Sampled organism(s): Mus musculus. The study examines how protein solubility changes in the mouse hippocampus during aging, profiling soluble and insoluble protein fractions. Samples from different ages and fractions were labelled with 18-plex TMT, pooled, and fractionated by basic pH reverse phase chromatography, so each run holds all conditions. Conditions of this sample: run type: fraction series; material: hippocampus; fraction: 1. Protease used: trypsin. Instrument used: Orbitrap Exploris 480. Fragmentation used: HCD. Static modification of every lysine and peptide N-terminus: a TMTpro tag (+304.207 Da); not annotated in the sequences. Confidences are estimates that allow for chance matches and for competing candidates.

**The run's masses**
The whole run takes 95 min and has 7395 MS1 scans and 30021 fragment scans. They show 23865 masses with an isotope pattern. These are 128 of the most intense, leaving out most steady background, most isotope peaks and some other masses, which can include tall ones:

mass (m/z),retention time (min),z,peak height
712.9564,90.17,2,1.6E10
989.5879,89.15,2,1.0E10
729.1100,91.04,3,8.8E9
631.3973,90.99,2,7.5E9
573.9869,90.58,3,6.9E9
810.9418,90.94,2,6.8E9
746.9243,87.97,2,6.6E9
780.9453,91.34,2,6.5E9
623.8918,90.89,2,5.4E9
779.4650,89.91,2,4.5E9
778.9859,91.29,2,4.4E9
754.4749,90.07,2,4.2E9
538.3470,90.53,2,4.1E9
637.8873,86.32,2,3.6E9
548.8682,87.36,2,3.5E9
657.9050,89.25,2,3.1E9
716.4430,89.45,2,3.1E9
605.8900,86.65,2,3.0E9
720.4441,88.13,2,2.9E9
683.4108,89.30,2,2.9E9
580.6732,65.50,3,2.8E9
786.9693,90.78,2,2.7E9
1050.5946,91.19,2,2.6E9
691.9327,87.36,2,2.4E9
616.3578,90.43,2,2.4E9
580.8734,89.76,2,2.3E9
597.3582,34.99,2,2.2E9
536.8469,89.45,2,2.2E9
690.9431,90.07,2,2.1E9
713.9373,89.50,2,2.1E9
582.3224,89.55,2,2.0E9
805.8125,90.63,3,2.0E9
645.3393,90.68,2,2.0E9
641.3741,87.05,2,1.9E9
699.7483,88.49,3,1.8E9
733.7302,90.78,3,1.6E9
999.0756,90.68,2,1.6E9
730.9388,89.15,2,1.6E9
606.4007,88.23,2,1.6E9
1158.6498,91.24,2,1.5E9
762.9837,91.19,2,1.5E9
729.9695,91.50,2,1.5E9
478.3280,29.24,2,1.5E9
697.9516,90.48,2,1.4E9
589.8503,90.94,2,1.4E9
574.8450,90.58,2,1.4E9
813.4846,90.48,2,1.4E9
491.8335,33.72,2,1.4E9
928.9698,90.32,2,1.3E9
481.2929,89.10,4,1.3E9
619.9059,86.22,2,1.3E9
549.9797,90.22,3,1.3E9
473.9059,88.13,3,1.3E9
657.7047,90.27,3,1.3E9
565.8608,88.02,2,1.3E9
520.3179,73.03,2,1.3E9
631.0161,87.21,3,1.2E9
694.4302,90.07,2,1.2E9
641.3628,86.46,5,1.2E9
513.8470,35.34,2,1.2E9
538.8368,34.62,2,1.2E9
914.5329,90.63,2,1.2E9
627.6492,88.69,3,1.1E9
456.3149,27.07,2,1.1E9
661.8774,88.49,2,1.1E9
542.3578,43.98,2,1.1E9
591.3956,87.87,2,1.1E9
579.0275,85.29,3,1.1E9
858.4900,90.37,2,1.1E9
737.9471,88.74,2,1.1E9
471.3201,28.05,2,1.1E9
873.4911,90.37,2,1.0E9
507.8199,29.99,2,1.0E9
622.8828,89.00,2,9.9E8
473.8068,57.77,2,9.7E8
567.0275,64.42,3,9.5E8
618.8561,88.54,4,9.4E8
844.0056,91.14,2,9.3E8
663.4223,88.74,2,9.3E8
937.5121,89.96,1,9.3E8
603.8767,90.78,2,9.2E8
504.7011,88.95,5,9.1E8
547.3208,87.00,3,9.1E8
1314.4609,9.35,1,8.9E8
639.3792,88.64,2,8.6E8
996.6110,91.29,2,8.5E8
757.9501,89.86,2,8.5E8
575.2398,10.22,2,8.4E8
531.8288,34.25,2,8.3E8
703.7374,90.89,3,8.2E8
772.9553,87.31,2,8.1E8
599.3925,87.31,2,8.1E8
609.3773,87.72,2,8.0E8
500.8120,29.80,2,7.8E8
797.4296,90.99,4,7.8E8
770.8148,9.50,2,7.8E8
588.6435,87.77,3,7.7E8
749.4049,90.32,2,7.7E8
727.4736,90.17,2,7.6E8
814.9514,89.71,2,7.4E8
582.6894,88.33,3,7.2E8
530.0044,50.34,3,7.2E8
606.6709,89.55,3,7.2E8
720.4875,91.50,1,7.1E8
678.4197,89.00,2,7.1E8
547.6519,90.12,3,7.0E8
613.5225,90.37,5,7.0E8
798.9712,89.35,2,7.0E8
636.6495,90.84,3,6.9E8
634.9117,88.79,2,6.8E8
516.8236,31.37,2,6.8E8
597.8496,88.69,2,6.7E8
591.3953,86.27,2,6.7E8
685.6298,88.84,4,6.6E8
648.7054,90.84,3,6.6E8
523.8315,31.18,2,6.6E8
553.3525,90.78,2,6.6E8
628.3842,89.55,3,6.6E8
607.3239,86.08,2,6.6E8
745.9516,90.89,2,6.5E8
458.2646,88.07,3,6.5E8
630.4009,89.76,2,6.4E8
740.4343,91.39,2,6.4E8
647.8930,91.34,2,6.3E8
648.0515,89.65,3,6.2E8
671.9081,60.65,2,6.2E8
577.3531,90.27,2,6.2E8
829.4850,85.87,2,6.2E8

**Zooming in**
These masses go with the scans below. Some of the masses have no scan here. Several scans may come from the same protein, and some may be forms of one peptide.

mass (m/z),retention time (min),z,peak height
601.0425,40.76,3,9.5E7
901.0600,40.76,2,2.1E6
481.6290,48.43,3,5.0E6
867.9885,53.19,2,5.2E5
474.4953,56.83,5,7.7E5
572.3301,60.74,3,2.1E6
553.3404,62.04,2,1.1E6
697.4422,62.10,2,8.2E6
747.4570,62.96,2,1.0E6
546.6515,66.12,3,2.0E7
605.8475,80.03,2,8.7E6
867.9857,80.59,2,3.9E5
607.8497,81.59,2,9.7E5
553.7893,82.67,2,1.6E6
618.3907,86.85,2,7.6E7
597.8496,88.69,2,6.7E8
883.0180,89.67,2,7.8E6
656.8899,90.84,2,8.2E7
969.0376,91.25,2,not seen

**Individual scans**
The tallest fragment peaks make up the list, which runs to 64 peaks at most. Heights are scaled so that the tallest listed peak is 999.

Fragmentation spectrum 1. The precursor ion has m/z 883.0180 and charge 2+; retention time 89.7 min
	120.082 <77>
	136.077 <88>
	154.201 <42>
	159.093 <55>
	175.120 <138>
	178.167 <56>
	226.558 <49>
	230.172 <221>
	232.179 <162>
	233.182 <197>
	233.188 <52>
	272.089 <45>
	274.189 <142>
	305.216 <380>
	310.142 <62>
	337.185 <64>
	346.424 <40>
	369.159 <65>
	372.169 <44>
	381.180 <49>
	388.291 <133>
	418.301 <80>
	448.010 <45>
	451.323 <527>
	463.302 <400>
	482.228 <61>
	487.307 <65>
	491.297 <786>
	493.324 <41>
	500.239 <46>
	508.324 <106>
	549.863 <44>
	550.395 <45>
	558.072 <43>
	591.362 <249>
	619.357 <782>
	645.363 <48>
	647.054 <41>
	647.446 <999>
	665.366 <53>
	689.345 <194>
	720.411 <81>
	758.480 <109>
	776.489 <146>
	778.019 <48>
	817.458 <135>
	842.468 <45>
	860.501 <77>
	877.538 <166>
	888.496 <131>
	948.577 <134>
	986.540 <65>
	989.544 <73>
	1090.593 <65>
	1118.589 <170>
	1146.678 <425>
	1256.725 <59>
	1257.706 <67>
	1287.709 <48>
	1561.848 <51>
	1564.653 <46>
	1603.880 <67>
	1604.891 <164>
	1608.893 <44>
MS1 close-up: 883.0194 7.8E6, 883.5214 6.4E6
Fragment assignments: y1 at 451.323 | y2 at 550.395 | y3 at 647.446 | y4 at 776.489 | y5 at 877.538 | y6 at 948.577 | y8 at 1146.678 | b1 at 491.297 | b2 at 619.357 | b4 at 817.458 | b5 at 888.496 | b6 at 989.544 | b7 at 1118.589 | y4-H2O at 758.480 | y9-H2O at 1256.725 | y9-NH3 at 1257.706 | a1 at 463.302 | a2 at 591.362 | a5 at 860.501 | a7 at 1090.593 | int PTATE at 500.239 | imm. W at 159.093 | intact tag at 305.216
Peptide call: WQPTATEPVK
ID confidence: 99%

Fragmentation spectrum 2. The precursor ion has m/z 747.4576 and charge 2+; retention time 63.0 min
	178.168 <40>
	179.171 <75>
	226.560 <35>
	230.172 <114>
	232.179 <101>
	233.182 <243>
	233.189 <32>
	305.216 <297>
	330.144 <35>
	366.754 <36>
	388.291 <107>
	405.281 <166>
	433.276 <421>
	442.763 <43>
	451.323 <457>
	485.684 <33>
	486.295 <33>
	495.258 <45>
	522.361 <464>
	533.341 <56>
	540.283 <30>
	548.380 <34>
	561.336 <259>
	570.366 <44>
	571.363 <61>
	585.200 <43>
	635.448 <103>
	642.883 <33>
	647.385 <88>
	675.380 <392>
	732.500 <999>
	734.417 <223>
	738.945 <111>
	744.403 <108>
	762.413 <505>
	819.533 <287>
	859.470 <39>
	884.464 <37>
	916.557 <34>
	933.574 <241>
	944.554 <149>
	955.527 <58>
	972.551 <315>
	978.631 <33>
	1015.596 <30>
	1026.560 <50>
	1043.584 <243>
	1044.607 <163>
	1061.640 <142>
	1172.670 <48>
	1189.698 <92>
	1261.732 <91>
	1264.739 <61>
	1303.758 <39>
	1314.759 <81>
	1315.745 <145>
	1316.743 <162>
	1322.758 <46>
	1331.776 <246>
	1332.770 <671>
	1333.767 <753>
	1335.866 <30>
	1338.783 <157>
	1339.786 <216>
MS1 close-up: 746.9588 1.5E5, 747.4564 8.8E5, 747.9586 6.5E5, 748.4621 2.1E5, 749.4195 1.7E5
Fragment assignments: y1 at 451.323 | y2 at 522.361 | y3 at 635.448 | y4 at 732.500 | y4++ at 366.754 | y5 at 819.533 | y6 at 933.574 | y7 at 1061.640 | b1 at 433.276 | b2 at 561.336 | b3 at 675.380 | b4 at 762.413 | b5 at 859.470 | b6 at 972.551 | b7 at 1043.584 | y6-NH3 at 916.557 | y7-NH3 at 1044.607 | b4-H2O at 744.403 | b6-NH3 at 955.527 | b7-NH3 at 1026.560 | a1 at 405.281 | a2 at 533.341 | a3 at 647.385 | a4 at 734.417 | a6 at 944.554 | a7 at 1015.596 | precursor-NH3++ at 738.945 | int QNS at 330.144 | intact tag at 305.216
Peptide call: QQNSPLAK
ID confidence: 99%

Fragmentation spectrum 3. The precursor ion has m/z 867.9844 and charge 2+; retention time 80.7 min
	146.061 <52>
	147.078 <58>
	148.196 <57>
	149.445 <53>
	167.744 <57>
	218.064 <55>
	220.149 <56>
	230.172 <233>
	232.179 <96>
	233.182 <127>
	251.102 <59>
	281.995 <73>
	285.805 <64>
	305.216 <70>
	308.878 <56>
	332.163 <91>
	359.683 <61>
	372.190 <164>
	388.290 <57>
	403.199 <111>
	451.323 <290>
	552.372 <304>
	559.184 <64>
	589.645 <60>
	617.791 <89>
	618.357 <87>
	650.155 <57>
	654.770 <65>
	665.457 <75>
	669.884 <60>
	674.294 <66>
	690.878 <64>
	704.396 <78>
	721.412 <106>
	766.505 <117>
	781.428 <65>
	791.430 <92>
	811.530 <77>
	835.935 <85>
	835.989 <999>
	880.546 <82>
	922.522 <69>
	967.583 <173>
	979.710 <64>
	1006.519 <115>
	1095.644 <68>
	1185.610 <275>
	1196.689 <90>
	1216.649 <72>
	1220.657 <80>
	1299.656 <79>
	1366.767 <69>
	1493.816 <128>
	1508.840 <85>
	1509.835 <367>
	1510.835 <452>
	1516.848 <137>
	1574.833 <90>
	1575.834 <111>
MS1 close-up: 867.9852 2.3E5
Fragment assignments: y1 at 451.323 | y2 at 552.372 | y3 at 665.457 | y4 at 766.505 | y5 at 880.546 | y6 at 967.583 | y7 at 1095.644 | y8 at 1196.689 | b4-CH4SO at 704.396 | b5-CH4SO at 791.430 | b7-CH4SO at 1006.519 | b9-CH4SO at 1220.657 | precursor-CH4SO++ at 835.989 | intact tag at 305.216
Peptide call: SM(+15.99)TQSNTLTK
ID confidence: 99%

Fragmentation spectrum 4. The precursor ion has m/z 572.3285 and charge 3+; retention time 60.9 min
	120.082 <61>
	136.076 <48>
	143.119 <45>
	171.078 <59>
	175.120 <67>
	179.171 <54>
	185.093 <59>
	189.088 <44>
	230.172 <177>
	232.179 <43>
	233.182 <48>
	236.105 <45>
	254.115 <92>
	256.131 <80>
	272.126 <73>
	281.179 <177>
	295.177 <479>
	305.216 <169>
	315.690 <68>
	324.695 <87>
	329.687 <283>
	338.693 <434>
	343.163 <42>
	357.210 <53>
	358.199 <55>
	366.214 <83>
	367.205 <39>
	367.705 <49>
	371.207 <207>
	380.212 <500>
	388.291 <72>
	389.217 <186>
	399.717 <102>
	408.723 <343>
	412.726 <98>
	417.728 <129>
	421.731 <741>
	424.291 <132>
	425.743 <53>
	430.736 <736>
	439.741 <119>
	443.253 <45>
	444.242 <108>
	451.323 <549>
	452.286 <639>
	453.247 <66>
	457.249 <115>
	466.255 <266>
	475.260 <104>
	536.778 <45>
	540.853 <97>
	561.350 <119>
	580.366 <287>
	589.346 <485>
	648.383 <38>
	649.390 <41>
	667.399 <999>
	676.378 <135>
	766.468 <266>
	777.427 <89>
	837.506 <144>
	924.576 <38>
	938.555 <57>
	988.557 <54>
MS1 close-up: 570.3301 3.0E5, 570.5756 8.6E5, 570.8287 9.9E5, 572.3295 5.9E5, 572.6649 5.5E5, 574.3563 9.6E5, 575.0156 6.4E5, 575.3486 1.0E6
Fragment assignments: y1 at 451.323 | y2 at 580.366 | y3 at 667.399 | y4 at 766.468 | y5 at 837.506 | y6 at 938.555 | b1 at 452.286 | b2 at 589.346 | b2++ at 295.177 | b3 at 676.378 | b3++ at 338.693 | b4 at 777.427 | b4++ at 389.217 | b5++ at 439.741 | b6++ at 475.260 | y3-H2O at 649.390 | b3-H2O++ at 329.687 | b4-H2O++ at 380.212 | b5-H2O++ at 430.736 | b6-H2O++ at 466.255 | a1 at 424.291 | a2 at 561.350 | a3 at 648.383 | int ST-H2O at 171.078 | int ST at 189.088 | imm. F at 120.082 | intact tag at 305.216
Peptide call: FHSTTAVSEK
ID confidence: 99%

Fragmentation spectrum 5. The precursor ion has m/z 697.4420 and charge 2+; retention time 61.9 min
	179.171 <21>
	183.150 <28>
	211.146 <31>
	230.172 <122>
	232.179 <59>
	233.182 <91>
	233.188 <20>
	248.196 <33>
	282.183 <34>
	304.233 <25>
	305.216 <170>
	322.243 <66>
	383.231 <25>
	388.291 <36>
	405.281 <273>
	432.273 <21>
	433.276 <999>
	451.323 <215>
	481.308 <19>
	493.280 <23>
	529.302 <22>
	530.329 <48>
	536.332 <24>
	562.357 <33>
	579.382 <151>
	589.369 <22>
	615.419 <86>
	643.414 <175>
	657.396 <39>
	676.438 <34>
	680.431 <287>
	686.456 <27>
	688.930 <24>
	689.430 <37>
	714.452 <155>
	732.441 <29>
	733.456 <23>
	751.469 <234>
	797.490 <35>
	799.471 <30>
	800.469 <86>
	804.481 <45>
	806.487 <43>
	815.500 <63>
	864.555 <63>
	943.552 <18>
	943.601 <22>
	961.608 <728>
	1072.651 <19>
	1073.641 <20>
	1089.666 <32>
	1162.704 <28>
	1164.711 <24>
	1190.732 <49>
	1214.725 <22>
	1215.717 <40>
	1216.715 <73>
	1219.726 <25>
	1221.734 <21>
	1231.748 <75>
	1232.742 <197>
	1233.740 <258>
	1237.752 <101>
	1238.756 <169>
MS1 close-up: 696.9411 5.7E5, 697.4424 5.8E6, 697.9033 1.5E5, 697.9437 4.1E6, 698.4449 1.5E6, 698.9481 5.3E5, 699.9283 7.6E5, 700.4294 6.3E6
Fragment assignments: y1 at 451.323 | y2 at 579.382 | y3 at 680.431 | y4 at 751.469 | y5 at 864.555 | y6 at 961.608 | y6++ at 481.308 | b1 at 433.276 | b2 at 530.329 | b3 at 643.414 | b4 at 714.452 | b5 at 815.500 | b6 at 943.552 | y2-NH3 at 562.357 | y4-H2O at 733.456 | y6-H2O at 943.601 | b5-H2O at 797.490 | a1 at 405.281 | a3 at 615.419 | a4 at 686.456 | precursor-NH3++ at 688.930 | int PL-CO at 183.150 | int PL at 211.146 | int PLA at 282.183 | int PLAT at 383.231 | intact tag at 305.216 | precursor-NH3++ iso1 at 689.430
Peptide call: QPLATQK
ID confidence: 99%

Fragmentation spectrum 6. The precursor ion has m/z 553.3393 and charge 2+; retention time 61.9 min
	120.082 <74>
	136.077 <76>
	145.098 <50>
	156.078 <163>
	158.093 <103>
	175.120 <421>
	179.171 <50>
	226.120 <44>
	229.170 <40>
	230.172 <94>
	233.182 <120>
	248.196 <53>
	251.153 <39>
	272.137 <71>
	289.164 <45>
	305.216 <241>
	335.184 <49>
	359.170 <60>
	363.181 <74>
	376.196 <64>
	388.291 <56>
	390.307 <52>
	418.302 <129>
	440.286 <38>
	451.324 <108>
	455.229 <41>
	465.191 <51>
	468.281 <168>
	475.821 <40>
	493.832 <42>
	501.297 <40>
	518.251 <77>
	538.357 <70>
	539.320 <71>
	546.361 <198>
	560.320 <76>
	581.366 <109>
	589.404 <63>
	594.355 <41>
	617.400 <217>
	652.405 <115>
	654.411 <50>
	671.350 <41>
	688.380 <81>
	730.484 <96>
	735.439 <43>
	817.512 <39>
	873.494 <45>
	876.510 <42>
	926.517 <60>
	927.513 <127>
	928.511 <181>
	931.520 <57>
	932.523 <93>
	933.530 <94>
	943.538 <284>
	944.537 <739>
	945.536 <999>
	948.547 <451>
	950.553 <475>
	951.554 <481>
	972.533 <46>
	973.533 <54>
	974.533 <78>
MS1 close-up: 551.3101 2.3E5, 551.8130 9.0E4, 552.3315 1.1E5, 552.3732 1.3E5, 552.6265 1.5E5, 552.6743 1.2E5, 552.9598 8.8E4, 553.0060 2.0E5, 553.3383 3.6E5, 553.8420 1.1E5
Fragment assignments: y1 at 175.120 | y2 at 289.164 | y3 at 376.196 | y5 at 560.320 | y6 at 688.380 | b1 at 418.302 | b2 at 546.361 | b3 at 617.400 | b4 at 730.484 | b5 at 817.512 | y1-NH3 at 158.093 | y2-NH3 at 272.137 | y3-NH3 at 359.170 | y6-NH3 at 671.350 | a1 at 390.307 | a3 at 589.404 | intact tag at 305.216
Peptide call: LQALSNR
ID confidence: 99%

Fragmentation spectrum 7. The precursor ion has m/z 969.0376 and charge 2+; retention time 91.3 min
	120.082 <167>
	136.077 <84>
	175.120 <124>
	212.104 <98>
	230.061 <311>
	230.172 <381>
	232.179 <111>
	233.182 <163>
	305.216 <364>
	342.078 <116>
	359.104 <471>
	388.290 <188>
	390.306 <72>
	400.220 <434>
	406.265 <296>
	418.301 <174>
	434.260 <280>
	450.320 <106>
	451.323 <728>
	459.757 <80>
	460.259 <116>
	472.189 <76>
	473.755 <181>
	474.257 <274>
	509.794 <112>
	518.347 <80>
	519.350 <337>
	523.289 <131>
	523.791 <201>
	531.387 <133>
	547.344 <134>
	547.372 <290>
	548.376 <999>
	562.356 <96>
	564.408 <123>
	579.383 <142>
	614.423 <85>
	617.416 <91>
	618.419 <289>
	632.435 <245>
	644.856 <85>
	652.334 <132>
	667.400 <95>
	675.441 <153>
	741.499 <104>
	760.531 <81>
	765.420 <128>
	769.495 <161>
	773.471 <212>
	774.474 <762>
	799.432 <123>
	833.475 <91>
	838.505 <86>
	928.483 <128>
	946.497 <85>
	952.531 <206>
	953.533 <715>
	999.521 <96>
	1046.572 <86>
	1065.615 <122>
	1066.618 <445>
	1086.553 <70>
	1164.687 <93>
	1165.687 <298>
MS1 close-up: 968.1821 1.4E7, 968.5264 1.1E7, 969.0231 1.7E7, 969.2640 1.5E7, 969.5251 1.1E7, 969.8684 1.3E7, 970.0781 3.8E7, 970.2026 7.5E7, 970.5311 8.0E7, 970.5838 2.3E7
Fragment assignments: y1 at 451.323 | y3 at 667.400 | b1 at 434.260 | b3 at 652.334 | b4 at 765.420 | b5 at 928.483 | b6 at 999.521 | b7 at 1086.553 | y2-H2O at 562.356 | a1 at 406.265 | imm. Y at 136.077 | intact tag at 305.216
Peptide call: EMSLYASLASEK
ID confidence: 99%

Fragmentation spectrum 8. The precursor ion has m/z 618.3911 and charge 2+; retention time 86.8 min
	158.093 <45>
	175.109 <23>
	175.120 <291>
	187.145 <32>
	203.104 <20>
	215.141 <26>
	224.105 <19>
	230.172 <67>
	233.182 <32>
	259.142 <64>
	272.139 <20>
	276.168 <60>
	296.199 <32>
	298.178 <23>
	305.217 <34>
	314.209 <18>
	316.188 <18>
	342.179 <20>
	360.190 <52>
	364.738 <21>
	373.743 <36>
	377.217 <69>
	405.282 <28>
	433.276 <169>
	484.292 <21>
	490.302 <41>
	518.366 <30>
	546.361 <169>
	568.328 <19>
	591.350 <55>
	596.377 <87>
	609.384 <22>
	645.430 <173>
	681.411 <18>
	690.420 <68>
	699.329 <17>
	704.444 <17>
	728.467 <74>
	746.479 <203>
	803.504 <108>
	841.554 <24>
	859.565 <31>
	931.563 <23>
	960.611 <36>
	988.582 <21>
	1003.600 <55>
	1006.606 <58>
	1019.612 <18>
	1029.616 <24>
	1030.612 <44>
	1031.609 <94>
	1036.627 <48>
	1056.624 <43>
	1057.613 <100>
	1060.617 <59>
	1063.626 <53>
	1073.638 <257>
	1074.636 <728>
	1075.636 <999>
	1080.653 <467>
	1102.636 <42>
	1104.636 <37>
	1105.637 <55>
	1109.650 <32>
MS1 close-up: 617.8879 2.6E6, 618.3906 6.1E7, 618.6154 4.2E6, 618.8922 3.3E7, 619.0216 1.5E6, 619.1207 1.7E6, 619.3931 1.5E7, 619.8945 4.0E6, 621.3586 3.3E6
Fragment assignments: y1 at 175.120 | y2 at 276.168 | y3 at 377.217 | y4 at 490.302 | y5 at 591.350 | y6 at 690.420 | y7 at 803.504 | b1 at 433.276 | b2 at 546.361 | b3 at 645.430 | b4 at 746.479 | b5 at 859.565 | b6 at 960.611 | y1-NH3 at 158.093 | y2-NH3 at 259.142 | y3-NH3 at 360.190 | b4-H2O at 728.467 | b5-H2O at 841.554 | a1 at 405.282 | a2 at 518.366 | precursor-H2O++ at 609.384 | int LVT-H2O at 296.199 | int TIT-H2O at 298.178 | int LVT at 314.209 | int TIT at 316.188 | intact tag at 305.217
Peptide call: QLVTITTR
ID confidence: 99%

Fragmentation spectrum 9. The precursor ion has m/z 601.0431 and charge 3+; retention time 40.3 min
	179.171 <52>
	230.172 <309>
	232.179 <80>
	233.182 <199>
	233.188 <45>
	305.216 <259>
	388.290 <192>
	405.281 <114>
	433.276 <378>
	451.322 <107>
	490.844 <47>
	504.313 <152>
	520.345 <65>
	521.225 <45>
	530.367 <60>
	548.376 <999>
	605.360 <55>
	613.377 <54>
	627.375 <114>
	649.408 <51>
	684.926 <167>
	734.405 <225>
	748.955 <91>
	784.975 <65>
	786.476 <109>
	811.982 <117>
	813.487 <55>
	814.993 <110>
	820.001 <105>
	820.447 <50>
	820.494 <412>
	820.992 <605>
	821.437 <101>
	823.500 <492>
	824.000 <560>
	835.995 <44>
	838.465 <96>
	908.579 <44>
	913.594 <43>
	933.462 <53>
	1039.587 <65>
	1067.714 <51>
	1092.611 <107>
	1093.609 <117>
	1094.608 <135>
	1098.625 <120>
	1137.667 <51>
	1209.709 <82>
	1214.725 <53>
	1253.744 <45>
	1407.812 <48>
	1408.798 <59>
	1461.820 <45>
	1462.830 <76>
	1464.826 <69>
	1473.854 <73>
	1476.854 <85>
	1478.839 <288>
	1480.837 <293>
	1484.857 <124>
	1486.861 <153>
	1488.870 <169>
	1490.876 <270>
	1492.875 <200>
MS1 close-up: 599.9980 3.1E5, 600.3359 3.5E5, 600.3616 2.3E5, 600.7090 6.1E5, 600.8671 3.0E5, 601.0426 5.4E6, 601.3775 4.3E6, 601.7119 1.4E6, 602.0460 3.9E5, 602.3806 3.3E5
Fragment assignments: y1 at 451.322 | y2 at 548.376 | y3++ at 490.844 | y4 at 1067.714 | y6++ at 649.408 | y7++ at 684.926 | b1 at 433.276 | b2 at 504.313 | b3 at 605.360 | b4 at 734.405 | b5 at 821.437 | b6 at 1253.744 | b6++ at 627.375 | y2-H2O at 530.367 | a1 at 405.281 | intact tag at 305.216
Peptide call: QATESKPK
ID confidence: 99%

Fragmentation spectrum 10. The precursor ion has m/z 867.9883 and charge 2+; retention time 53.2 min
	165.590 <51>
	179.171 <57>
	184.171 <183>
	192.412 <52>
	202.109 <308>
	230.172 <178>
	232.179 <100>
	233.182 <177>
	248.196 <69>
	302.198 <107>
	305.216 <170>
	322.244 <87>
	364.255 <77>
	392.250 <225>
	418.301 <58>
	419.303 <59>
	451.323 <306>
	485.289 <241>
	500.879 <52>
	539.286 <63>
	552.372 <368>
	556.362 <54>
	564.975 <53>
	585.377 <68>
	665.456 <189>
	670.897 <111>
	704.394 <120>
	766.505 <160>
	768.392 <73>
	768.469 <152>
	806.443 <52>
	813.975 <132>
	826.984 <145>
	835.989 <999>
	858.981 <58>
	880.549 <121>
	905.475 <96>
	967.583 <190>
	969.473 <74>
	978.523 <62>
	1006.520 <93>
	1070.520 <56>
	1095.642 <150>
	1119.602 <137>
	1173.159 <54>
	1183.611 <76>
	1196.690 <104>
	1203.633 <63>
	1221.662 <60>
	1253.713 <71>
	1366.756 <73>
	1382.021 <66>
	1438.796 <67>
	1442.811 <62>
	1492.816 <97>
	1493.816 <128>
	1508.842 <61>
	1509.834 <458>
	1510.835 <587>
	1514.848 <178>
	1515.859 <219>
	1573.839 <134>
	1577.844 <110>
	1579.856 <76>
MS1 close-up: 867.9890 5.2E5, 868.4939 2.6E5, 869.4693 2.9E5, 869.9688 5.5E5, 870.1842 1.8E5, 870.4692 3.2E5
The same precursor as scan 3, but 27 min earlier. Recurring here: scan 3's y1, y2, y3, y4, y5, y6, y7 and y8.
Fragment assignments: y1 at 451.323 | y2 at 552.372 | y3 at 665.456 | y4 at 766.505 | y5 at 880.549 | y6 at 967.583 | y7 at 1095.642 | y8 at 1196.690 | b1 at 392.250 | b2 at 539.286 | b4 at 768.392 | b6 at 969.473 | b7 at 1070.520 | b8 at 1183.611 | b4-CH4SO at 704.394 | b6-CH4SO at 905.475 | b7-CH4SO at 1006.520 | b8-CH4SO at 1119.602 | a1 at 364.255 | precursor-CH4SO++ at 835.989 | precursor-H2O++ at 858.981 | intact tag at 305.216
Peptide call: SM(+15.99)TQSNTLTK
ID confidence: 99%

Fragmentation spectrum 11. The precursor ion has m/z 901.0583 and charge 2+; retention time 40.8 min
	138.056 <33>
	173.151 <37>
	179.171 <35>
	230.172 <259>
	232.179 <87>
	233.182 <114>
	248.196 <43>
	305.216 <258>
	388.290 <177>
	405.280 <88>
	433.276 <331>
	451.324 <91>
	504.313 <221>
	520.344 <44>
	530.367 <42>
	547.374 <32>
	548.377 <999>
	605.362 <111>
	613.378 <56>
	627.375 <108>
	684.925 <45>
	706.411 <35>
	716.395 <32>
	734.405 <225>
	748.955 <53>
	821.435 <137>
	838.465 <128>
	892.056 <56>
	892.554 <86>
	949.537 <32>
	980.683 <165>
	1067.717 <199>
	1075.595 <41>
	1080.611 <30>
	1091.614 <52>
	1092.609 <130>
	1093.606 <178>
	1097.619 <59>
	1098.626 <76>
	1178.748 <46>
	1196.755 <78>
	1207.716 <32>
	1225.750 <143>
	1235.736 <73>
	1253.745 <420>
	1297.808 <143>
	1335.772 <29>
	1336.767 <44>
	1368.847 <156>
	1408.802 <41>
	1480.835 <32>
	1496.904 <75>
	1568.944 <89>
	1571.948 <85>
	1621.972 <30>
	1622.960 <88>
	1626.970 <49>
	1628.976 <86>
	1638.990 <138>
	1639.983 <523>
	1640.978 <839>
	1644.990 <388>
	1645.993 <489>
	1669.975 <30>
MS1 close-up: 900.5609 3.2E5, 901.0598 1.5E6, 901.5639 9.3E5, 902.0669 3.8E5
Same neutral mass as scan 9, at another charge and at about the same time. The peaks in common include that scan's b4, b5, b6, b6++, y1, y2, y4 and y7++.
Fragment assignments: y1 at 451.324 | y2 at 548.377 | y3 at 980.683 | y4 at 1067.717 | y5 at 1196.755 | y6 at 1297.808 | y7 at 1368.847 | y7++ at 684.925 | b1 at 433.276 | b2 at 504.313 | b3 at 605.362 | b4 at 734.405 | b5 at 821.435 | b6 at 1253.745 | b6++ at 627.375 | y2-H2O at 530.367 | y5-H2O at 1178.748 | b4-H2O at 716.395 | b6-H2O at 1235.736 | a1 at 405.280 | a4 at 706.411 | a6 at 1225.750 | precursor-H2O++ at 892.056 | precursor-NH3++ at 892.554 | int SK at 520.344 | intact tag at 305.216
Peptide call: QATESKPK
ID confidence: 99%

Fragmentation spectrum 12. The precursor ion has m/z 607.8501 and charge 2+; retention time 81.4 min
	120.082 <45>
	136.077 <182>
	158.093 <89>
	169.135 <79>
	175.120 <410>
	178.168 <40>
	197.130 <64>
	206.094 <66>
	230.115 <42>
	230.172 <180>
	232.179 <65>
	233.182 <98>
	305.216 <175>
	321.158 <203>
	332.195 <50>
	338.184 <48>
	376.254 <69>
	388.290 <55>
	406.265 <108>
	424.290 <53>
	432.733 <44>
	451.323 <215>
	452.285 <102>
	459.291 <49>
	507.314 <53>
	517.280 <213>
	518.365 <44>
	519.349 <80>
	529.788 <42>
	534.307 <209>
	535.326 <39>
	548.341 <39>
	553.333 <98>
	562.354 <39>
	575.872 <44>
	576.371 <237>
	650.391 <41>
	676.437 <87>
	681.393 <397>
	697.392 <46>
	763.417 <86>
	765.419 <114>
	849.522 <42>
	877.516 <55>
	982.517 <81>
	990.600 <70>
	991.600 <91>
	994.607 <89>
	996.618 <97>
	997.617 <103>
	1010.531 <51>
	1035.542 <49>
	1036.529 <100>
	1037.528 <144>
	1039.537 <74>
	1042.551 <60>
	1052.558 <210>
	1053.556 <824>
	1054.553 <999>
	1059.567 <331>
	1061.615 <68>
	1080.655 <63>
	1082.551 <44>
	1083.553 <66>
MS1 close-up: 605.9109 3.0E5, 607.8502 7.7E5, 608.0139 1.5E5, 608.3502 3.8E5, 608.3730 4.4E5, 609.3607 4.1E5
Fragment assignments: y1 at 175.120 | y2 at 338.184 | y4 at 534.307 | y6 at 763.417 | b1 at 452.285 | b2 at 553.333 | b3 at 681.393 | b5 at 877.516 | y1-NH3 at 158.093 | y2-NH3 at 321.158 | y4-NH3 at 517.280 | b2-H2O at 535.326 | a1 at 424.290 | a5 at 849.522 | imm. F at 120.082 | imm. Y at 136.077 | intact tag at 305.216
Peptide call: FTQPVYR
ID confidence: 98%

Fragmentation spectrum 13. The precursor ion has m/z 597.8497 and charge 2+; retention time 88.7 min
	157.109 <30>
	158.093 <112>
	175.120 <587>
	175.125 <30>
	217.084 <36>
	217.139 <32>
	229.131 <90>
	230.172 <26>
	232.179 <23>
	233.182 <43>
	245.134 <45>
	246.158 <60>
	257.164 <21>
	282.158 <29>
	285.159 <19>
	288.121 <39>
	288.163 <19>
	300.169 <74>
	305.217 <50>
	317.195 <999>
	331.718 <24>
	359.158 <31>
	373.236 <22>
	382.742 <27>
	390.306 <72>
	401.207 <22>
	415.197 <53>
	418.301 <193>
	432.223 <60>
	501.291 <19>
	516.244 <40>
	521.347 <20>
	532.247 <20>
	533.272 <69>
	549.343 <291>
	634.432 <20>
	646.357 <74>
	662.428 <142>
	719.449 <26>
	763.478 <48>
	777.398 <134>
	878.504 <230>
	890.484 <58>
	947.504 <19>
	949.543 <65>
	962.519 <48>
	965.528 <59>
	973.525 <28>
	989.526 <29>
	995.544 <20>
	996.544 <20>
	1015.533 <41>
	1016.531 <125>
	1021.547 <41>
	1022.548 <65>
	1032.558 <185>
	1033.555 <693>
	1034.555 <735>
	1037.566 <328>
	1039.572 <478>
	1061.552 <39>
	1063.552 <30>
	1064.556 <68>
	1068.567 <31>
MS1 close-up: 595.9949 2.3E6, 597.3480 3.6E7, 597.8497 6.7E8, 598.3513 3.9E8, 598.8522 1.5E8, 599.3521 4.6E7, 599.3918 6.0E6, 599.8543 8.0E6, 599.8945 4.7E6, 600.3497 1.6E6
Fragment assignments: y1 at 175.120 | y2 at 246.158 | y3 at 317.195 | y4 at 432.223 | y5 at 533.272 | y6 at 646.357 | y7 at 777.398 | b1 at 418.301 | b2 at 549.343 | b3 at 662.428 | b4 at 763.478 | b5 at 878.504 | b6 at 949.543 | y1-H2O at 157.109 | y1-NH3 at 158.093 | y2-NH3 at 229.131 | y3-NH3 at 300.169 | y4-NH3 at 415.197 | y5-NH3 at 516.244 | a1 at 390.306 | a2 at 521.347 | a3 at 634.432 | int TD at 217.084 | int MI-CO at 217.139 | int MI at 245.134 | int TDA at 288.121 | int TDAA at 359.158 | int ITDA at 401.207 | intact tag at 305.217
Peptide call: LMITDAAR
ID confidence: 99%

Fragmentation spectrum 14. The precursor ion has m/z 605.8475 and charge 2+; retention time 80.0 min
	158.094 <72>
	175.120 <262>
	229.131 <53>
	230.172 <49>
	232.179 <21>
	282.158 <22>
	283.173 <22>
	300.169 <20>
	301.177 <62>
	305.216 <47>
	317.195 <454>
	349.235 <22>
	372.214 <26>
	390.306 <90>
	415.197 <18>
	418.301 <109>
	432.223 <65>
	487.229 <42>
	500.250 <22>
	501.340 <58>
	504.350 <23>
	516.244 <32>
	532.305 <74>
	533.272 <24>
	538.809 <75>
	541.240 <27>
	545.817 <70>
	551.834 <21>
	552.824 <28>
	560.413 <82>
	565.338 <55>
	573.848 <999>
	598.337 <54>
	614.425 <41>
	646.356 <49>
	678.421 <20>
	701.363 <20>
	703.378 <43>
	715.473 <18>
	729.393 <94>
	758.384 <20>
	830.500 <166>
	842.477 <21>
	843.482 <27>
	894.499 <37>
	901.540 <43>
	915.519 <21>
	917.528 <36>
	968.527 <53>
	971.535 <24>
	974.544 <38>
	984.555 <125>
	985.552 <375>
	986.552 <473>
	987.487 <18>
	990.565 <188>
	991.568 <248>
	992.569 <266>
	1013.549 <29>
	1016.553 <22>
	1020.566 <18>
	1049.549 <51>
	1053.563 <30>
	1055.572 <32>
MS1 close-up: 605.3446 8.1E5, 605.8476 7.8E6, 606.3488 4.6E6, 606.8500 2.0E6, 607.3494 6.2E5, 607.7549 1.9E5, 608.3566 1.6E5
Compared with scan 13, the neutral mass is about 16.00 Da heavier. The peaks in common include scan 13's b1, y1, y3, y4, y5 and y6. Moved by the same mass: scan 13's b2 to 565.338, b3 to 678.421, b5 to 894.499.
Fragment assignments: y1 at 175.120 | y3 at 317.195 | y4 at 432.223 | y5 at 533.272 | y6 at 646.356 | b1 at 418.301 | b2 at 565.338 | b3 at 678.421 | b5 at 894.499 | y1-NH3 at 158.094 | y2-NH3 at 229.131 | y3-NH3 at 300.169 | y4-NH3 at 415.197 | y5-NH3 at 516.244 | y7-CH4SO at 729.393 | b2-CH4SO at 501.340 | b3-CH4SO at 614.425 | b4-CH4SO at 715.473 | b5-CH4SO at 830.500 | b6-CH4SO at 901.540 | a1 at 390.306 | precursor-CH4SO++ at 573.848 | intact tag at 305.216
Peptide call: LM(+15.99)ITDAAR
ID confidence: 99%

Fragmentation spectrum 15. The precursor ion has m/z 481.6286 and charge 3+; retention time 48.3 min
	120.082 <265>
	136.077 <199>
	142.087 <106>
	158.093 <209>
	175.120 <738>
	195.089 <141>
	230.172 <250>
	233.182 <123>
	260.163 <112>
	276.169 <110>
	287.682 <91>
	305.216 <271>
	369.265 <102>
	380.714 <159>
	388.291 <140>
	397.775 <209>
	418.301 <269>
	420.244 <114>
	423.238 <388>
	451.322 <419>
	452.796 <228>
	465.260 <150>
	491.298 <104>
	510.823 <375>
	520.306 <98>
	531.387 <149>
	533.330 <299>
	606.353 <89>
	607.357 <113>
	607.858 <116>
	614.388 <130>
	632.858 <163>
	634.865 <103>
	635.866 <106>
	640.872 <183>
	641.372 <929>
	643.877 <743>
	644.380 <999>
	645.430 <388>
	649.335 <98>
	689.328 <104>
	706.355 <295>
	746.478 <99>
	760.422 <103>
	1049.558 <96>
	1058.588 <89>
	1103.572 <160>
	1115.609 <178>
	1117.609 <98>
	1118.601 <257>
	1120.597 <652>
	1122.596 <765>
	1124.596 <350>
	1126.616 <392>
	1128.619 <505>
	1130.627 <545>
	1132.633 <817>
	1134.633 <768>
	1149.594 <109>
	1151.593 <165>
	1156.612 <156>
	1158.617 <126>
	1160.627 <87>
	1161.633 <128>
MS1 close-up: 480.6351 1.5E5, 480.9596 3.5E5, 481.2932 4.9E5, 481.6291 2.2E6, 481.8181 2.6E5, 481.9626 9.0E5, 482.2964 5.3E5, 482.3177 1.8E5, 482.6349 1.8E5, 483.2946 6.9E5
Fragment assignments: y1 at 175.120 | y2 at 276.169 | y3 at 423.238 | y5 at 649.335 | y6 at 706.355 | b1++ at 369.265 | b2++ at 397.775 | b4++ at 510.823 | y1-NH3 at 158.093 | y6-NH3 at 689.328 | imm. F at 120.082 | intact tag at 305.216
Peptide call: KGPEFTR
ID confidence: 95%

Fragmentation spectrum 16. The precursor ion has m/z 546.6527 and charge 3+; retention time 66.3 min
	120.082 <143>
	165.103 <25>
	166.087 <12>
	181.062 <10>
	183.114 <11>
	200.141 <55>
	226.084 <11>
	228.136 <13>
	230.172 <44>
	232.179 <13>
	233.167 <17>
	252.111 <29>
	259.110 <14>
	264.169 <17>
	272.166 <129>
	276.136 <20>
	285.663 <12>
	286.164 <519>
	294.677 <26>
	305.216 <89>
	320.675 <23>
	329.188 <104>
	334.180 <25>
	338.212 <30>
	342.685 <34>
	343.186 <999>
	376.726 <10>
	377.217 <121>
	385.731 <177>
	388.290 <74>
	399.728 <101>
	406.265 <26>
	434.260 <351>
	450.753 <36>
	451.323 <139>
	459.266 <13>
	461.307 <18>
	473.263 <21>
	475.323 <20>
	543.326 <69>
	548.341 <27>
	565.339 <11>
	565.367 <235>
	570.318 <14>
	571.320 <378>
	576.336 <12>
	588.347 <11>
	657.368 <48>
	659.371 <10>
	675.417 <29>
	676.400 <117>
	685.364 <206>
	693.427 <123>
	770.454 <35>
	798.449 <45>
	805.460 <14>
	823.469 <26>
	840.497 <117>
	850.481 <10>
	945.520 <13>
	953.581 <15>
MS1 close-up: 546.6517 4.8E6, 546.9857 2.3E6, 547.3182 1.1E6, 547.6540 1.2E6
Fragment assignments: y1 at 451.323 | y2 at 565.367 | y3 at 693.427 | y4 at 840.497 | y5 at 953.581 | b1 at 434.260 | b2 at 571.320 | b2++ at 286.164 | b3 at 685.364 | b3++ at 343.186 | b4 at 798.449 | b4++ at 399.728 | b5 at 945.520 | b5++ at 473.263 | y2-NH3 at 548.341 | y3-H2O at 675.417 | y3-NH3 at 676.400 | y4-NH3 at 823.469 | b3-H2O++ at 334.180 | a1 at 406.265 | a2 at 543.326 | a3 at 657.368 | a4 at 770.454 | int NI-CO at 200.141 | int NI at 228.136 | int HN at 252.111 | int FQ at 276.136 | imm. F at 120.082 | intact tag at 305.216
Peptide call: EHNIFQNK
ID confidence: 99%

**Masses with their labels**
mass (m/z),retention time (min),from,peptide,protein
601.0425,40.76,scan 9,QATESKPK,Map1b
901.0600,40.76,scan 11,QATESKPK,Map1b
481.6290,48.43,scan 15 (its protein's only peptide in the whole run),KGPEFTR,Rprd1b (rests on one peptide)
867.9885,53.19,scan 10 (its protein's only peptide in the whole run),SM(+15.99)TQSNTLTK,Cdc42bpb (rests on one peptide)
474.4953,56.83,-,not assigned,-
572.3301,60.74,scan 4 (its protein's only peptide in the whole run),FHSTTAVSEK,Trhde (rests on one peptide)
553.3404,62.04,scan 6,LQALSNR,Git1
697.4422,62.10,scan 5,QPLATQK,Map1b
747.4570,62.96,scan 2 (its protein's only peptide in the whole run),QQNSPLAK,Mink1 (rests on one peptide)
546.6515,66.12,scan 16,EHNIFQNK,Ktn1
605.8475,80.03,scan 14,LM(+15.99)ITDAAR,Map1b
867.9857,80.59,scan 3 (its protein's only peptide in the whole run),SM(+15.99)TQSNTLTK,Cdc42bpb (rests on one peptide)
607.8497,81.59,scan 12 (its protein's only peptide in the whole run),FTQPVYR,Pcdhga11 (rests on one peptide)
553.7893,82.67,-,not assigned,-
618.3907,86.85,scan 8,QLVTITTR,Git1
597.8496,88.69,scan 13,LMITDAAR,Map1b
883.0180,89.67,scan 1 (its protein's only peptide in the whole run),WQPTATEPVK,Glyr1 (rests on one peptide)
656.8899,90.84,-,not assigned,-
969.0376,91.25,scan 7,EMSLYASLASEK,Map1b

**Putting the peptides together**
- Scans 5, 7, 9, 11, 13 and 14: 4 peptides of Microtubule-associated protein 1B (Map1b, P14873). These scans cover residues 126-133, 513-519, 624-631 and 1754-1765 of its 2464 residues.
- Scans 6 and 8: 2 peptides of ARF GTPase-activating protein GIT1 (Git1, Q68FF6). These scans cover residues 277-283 and 759-766 of its 770 residues.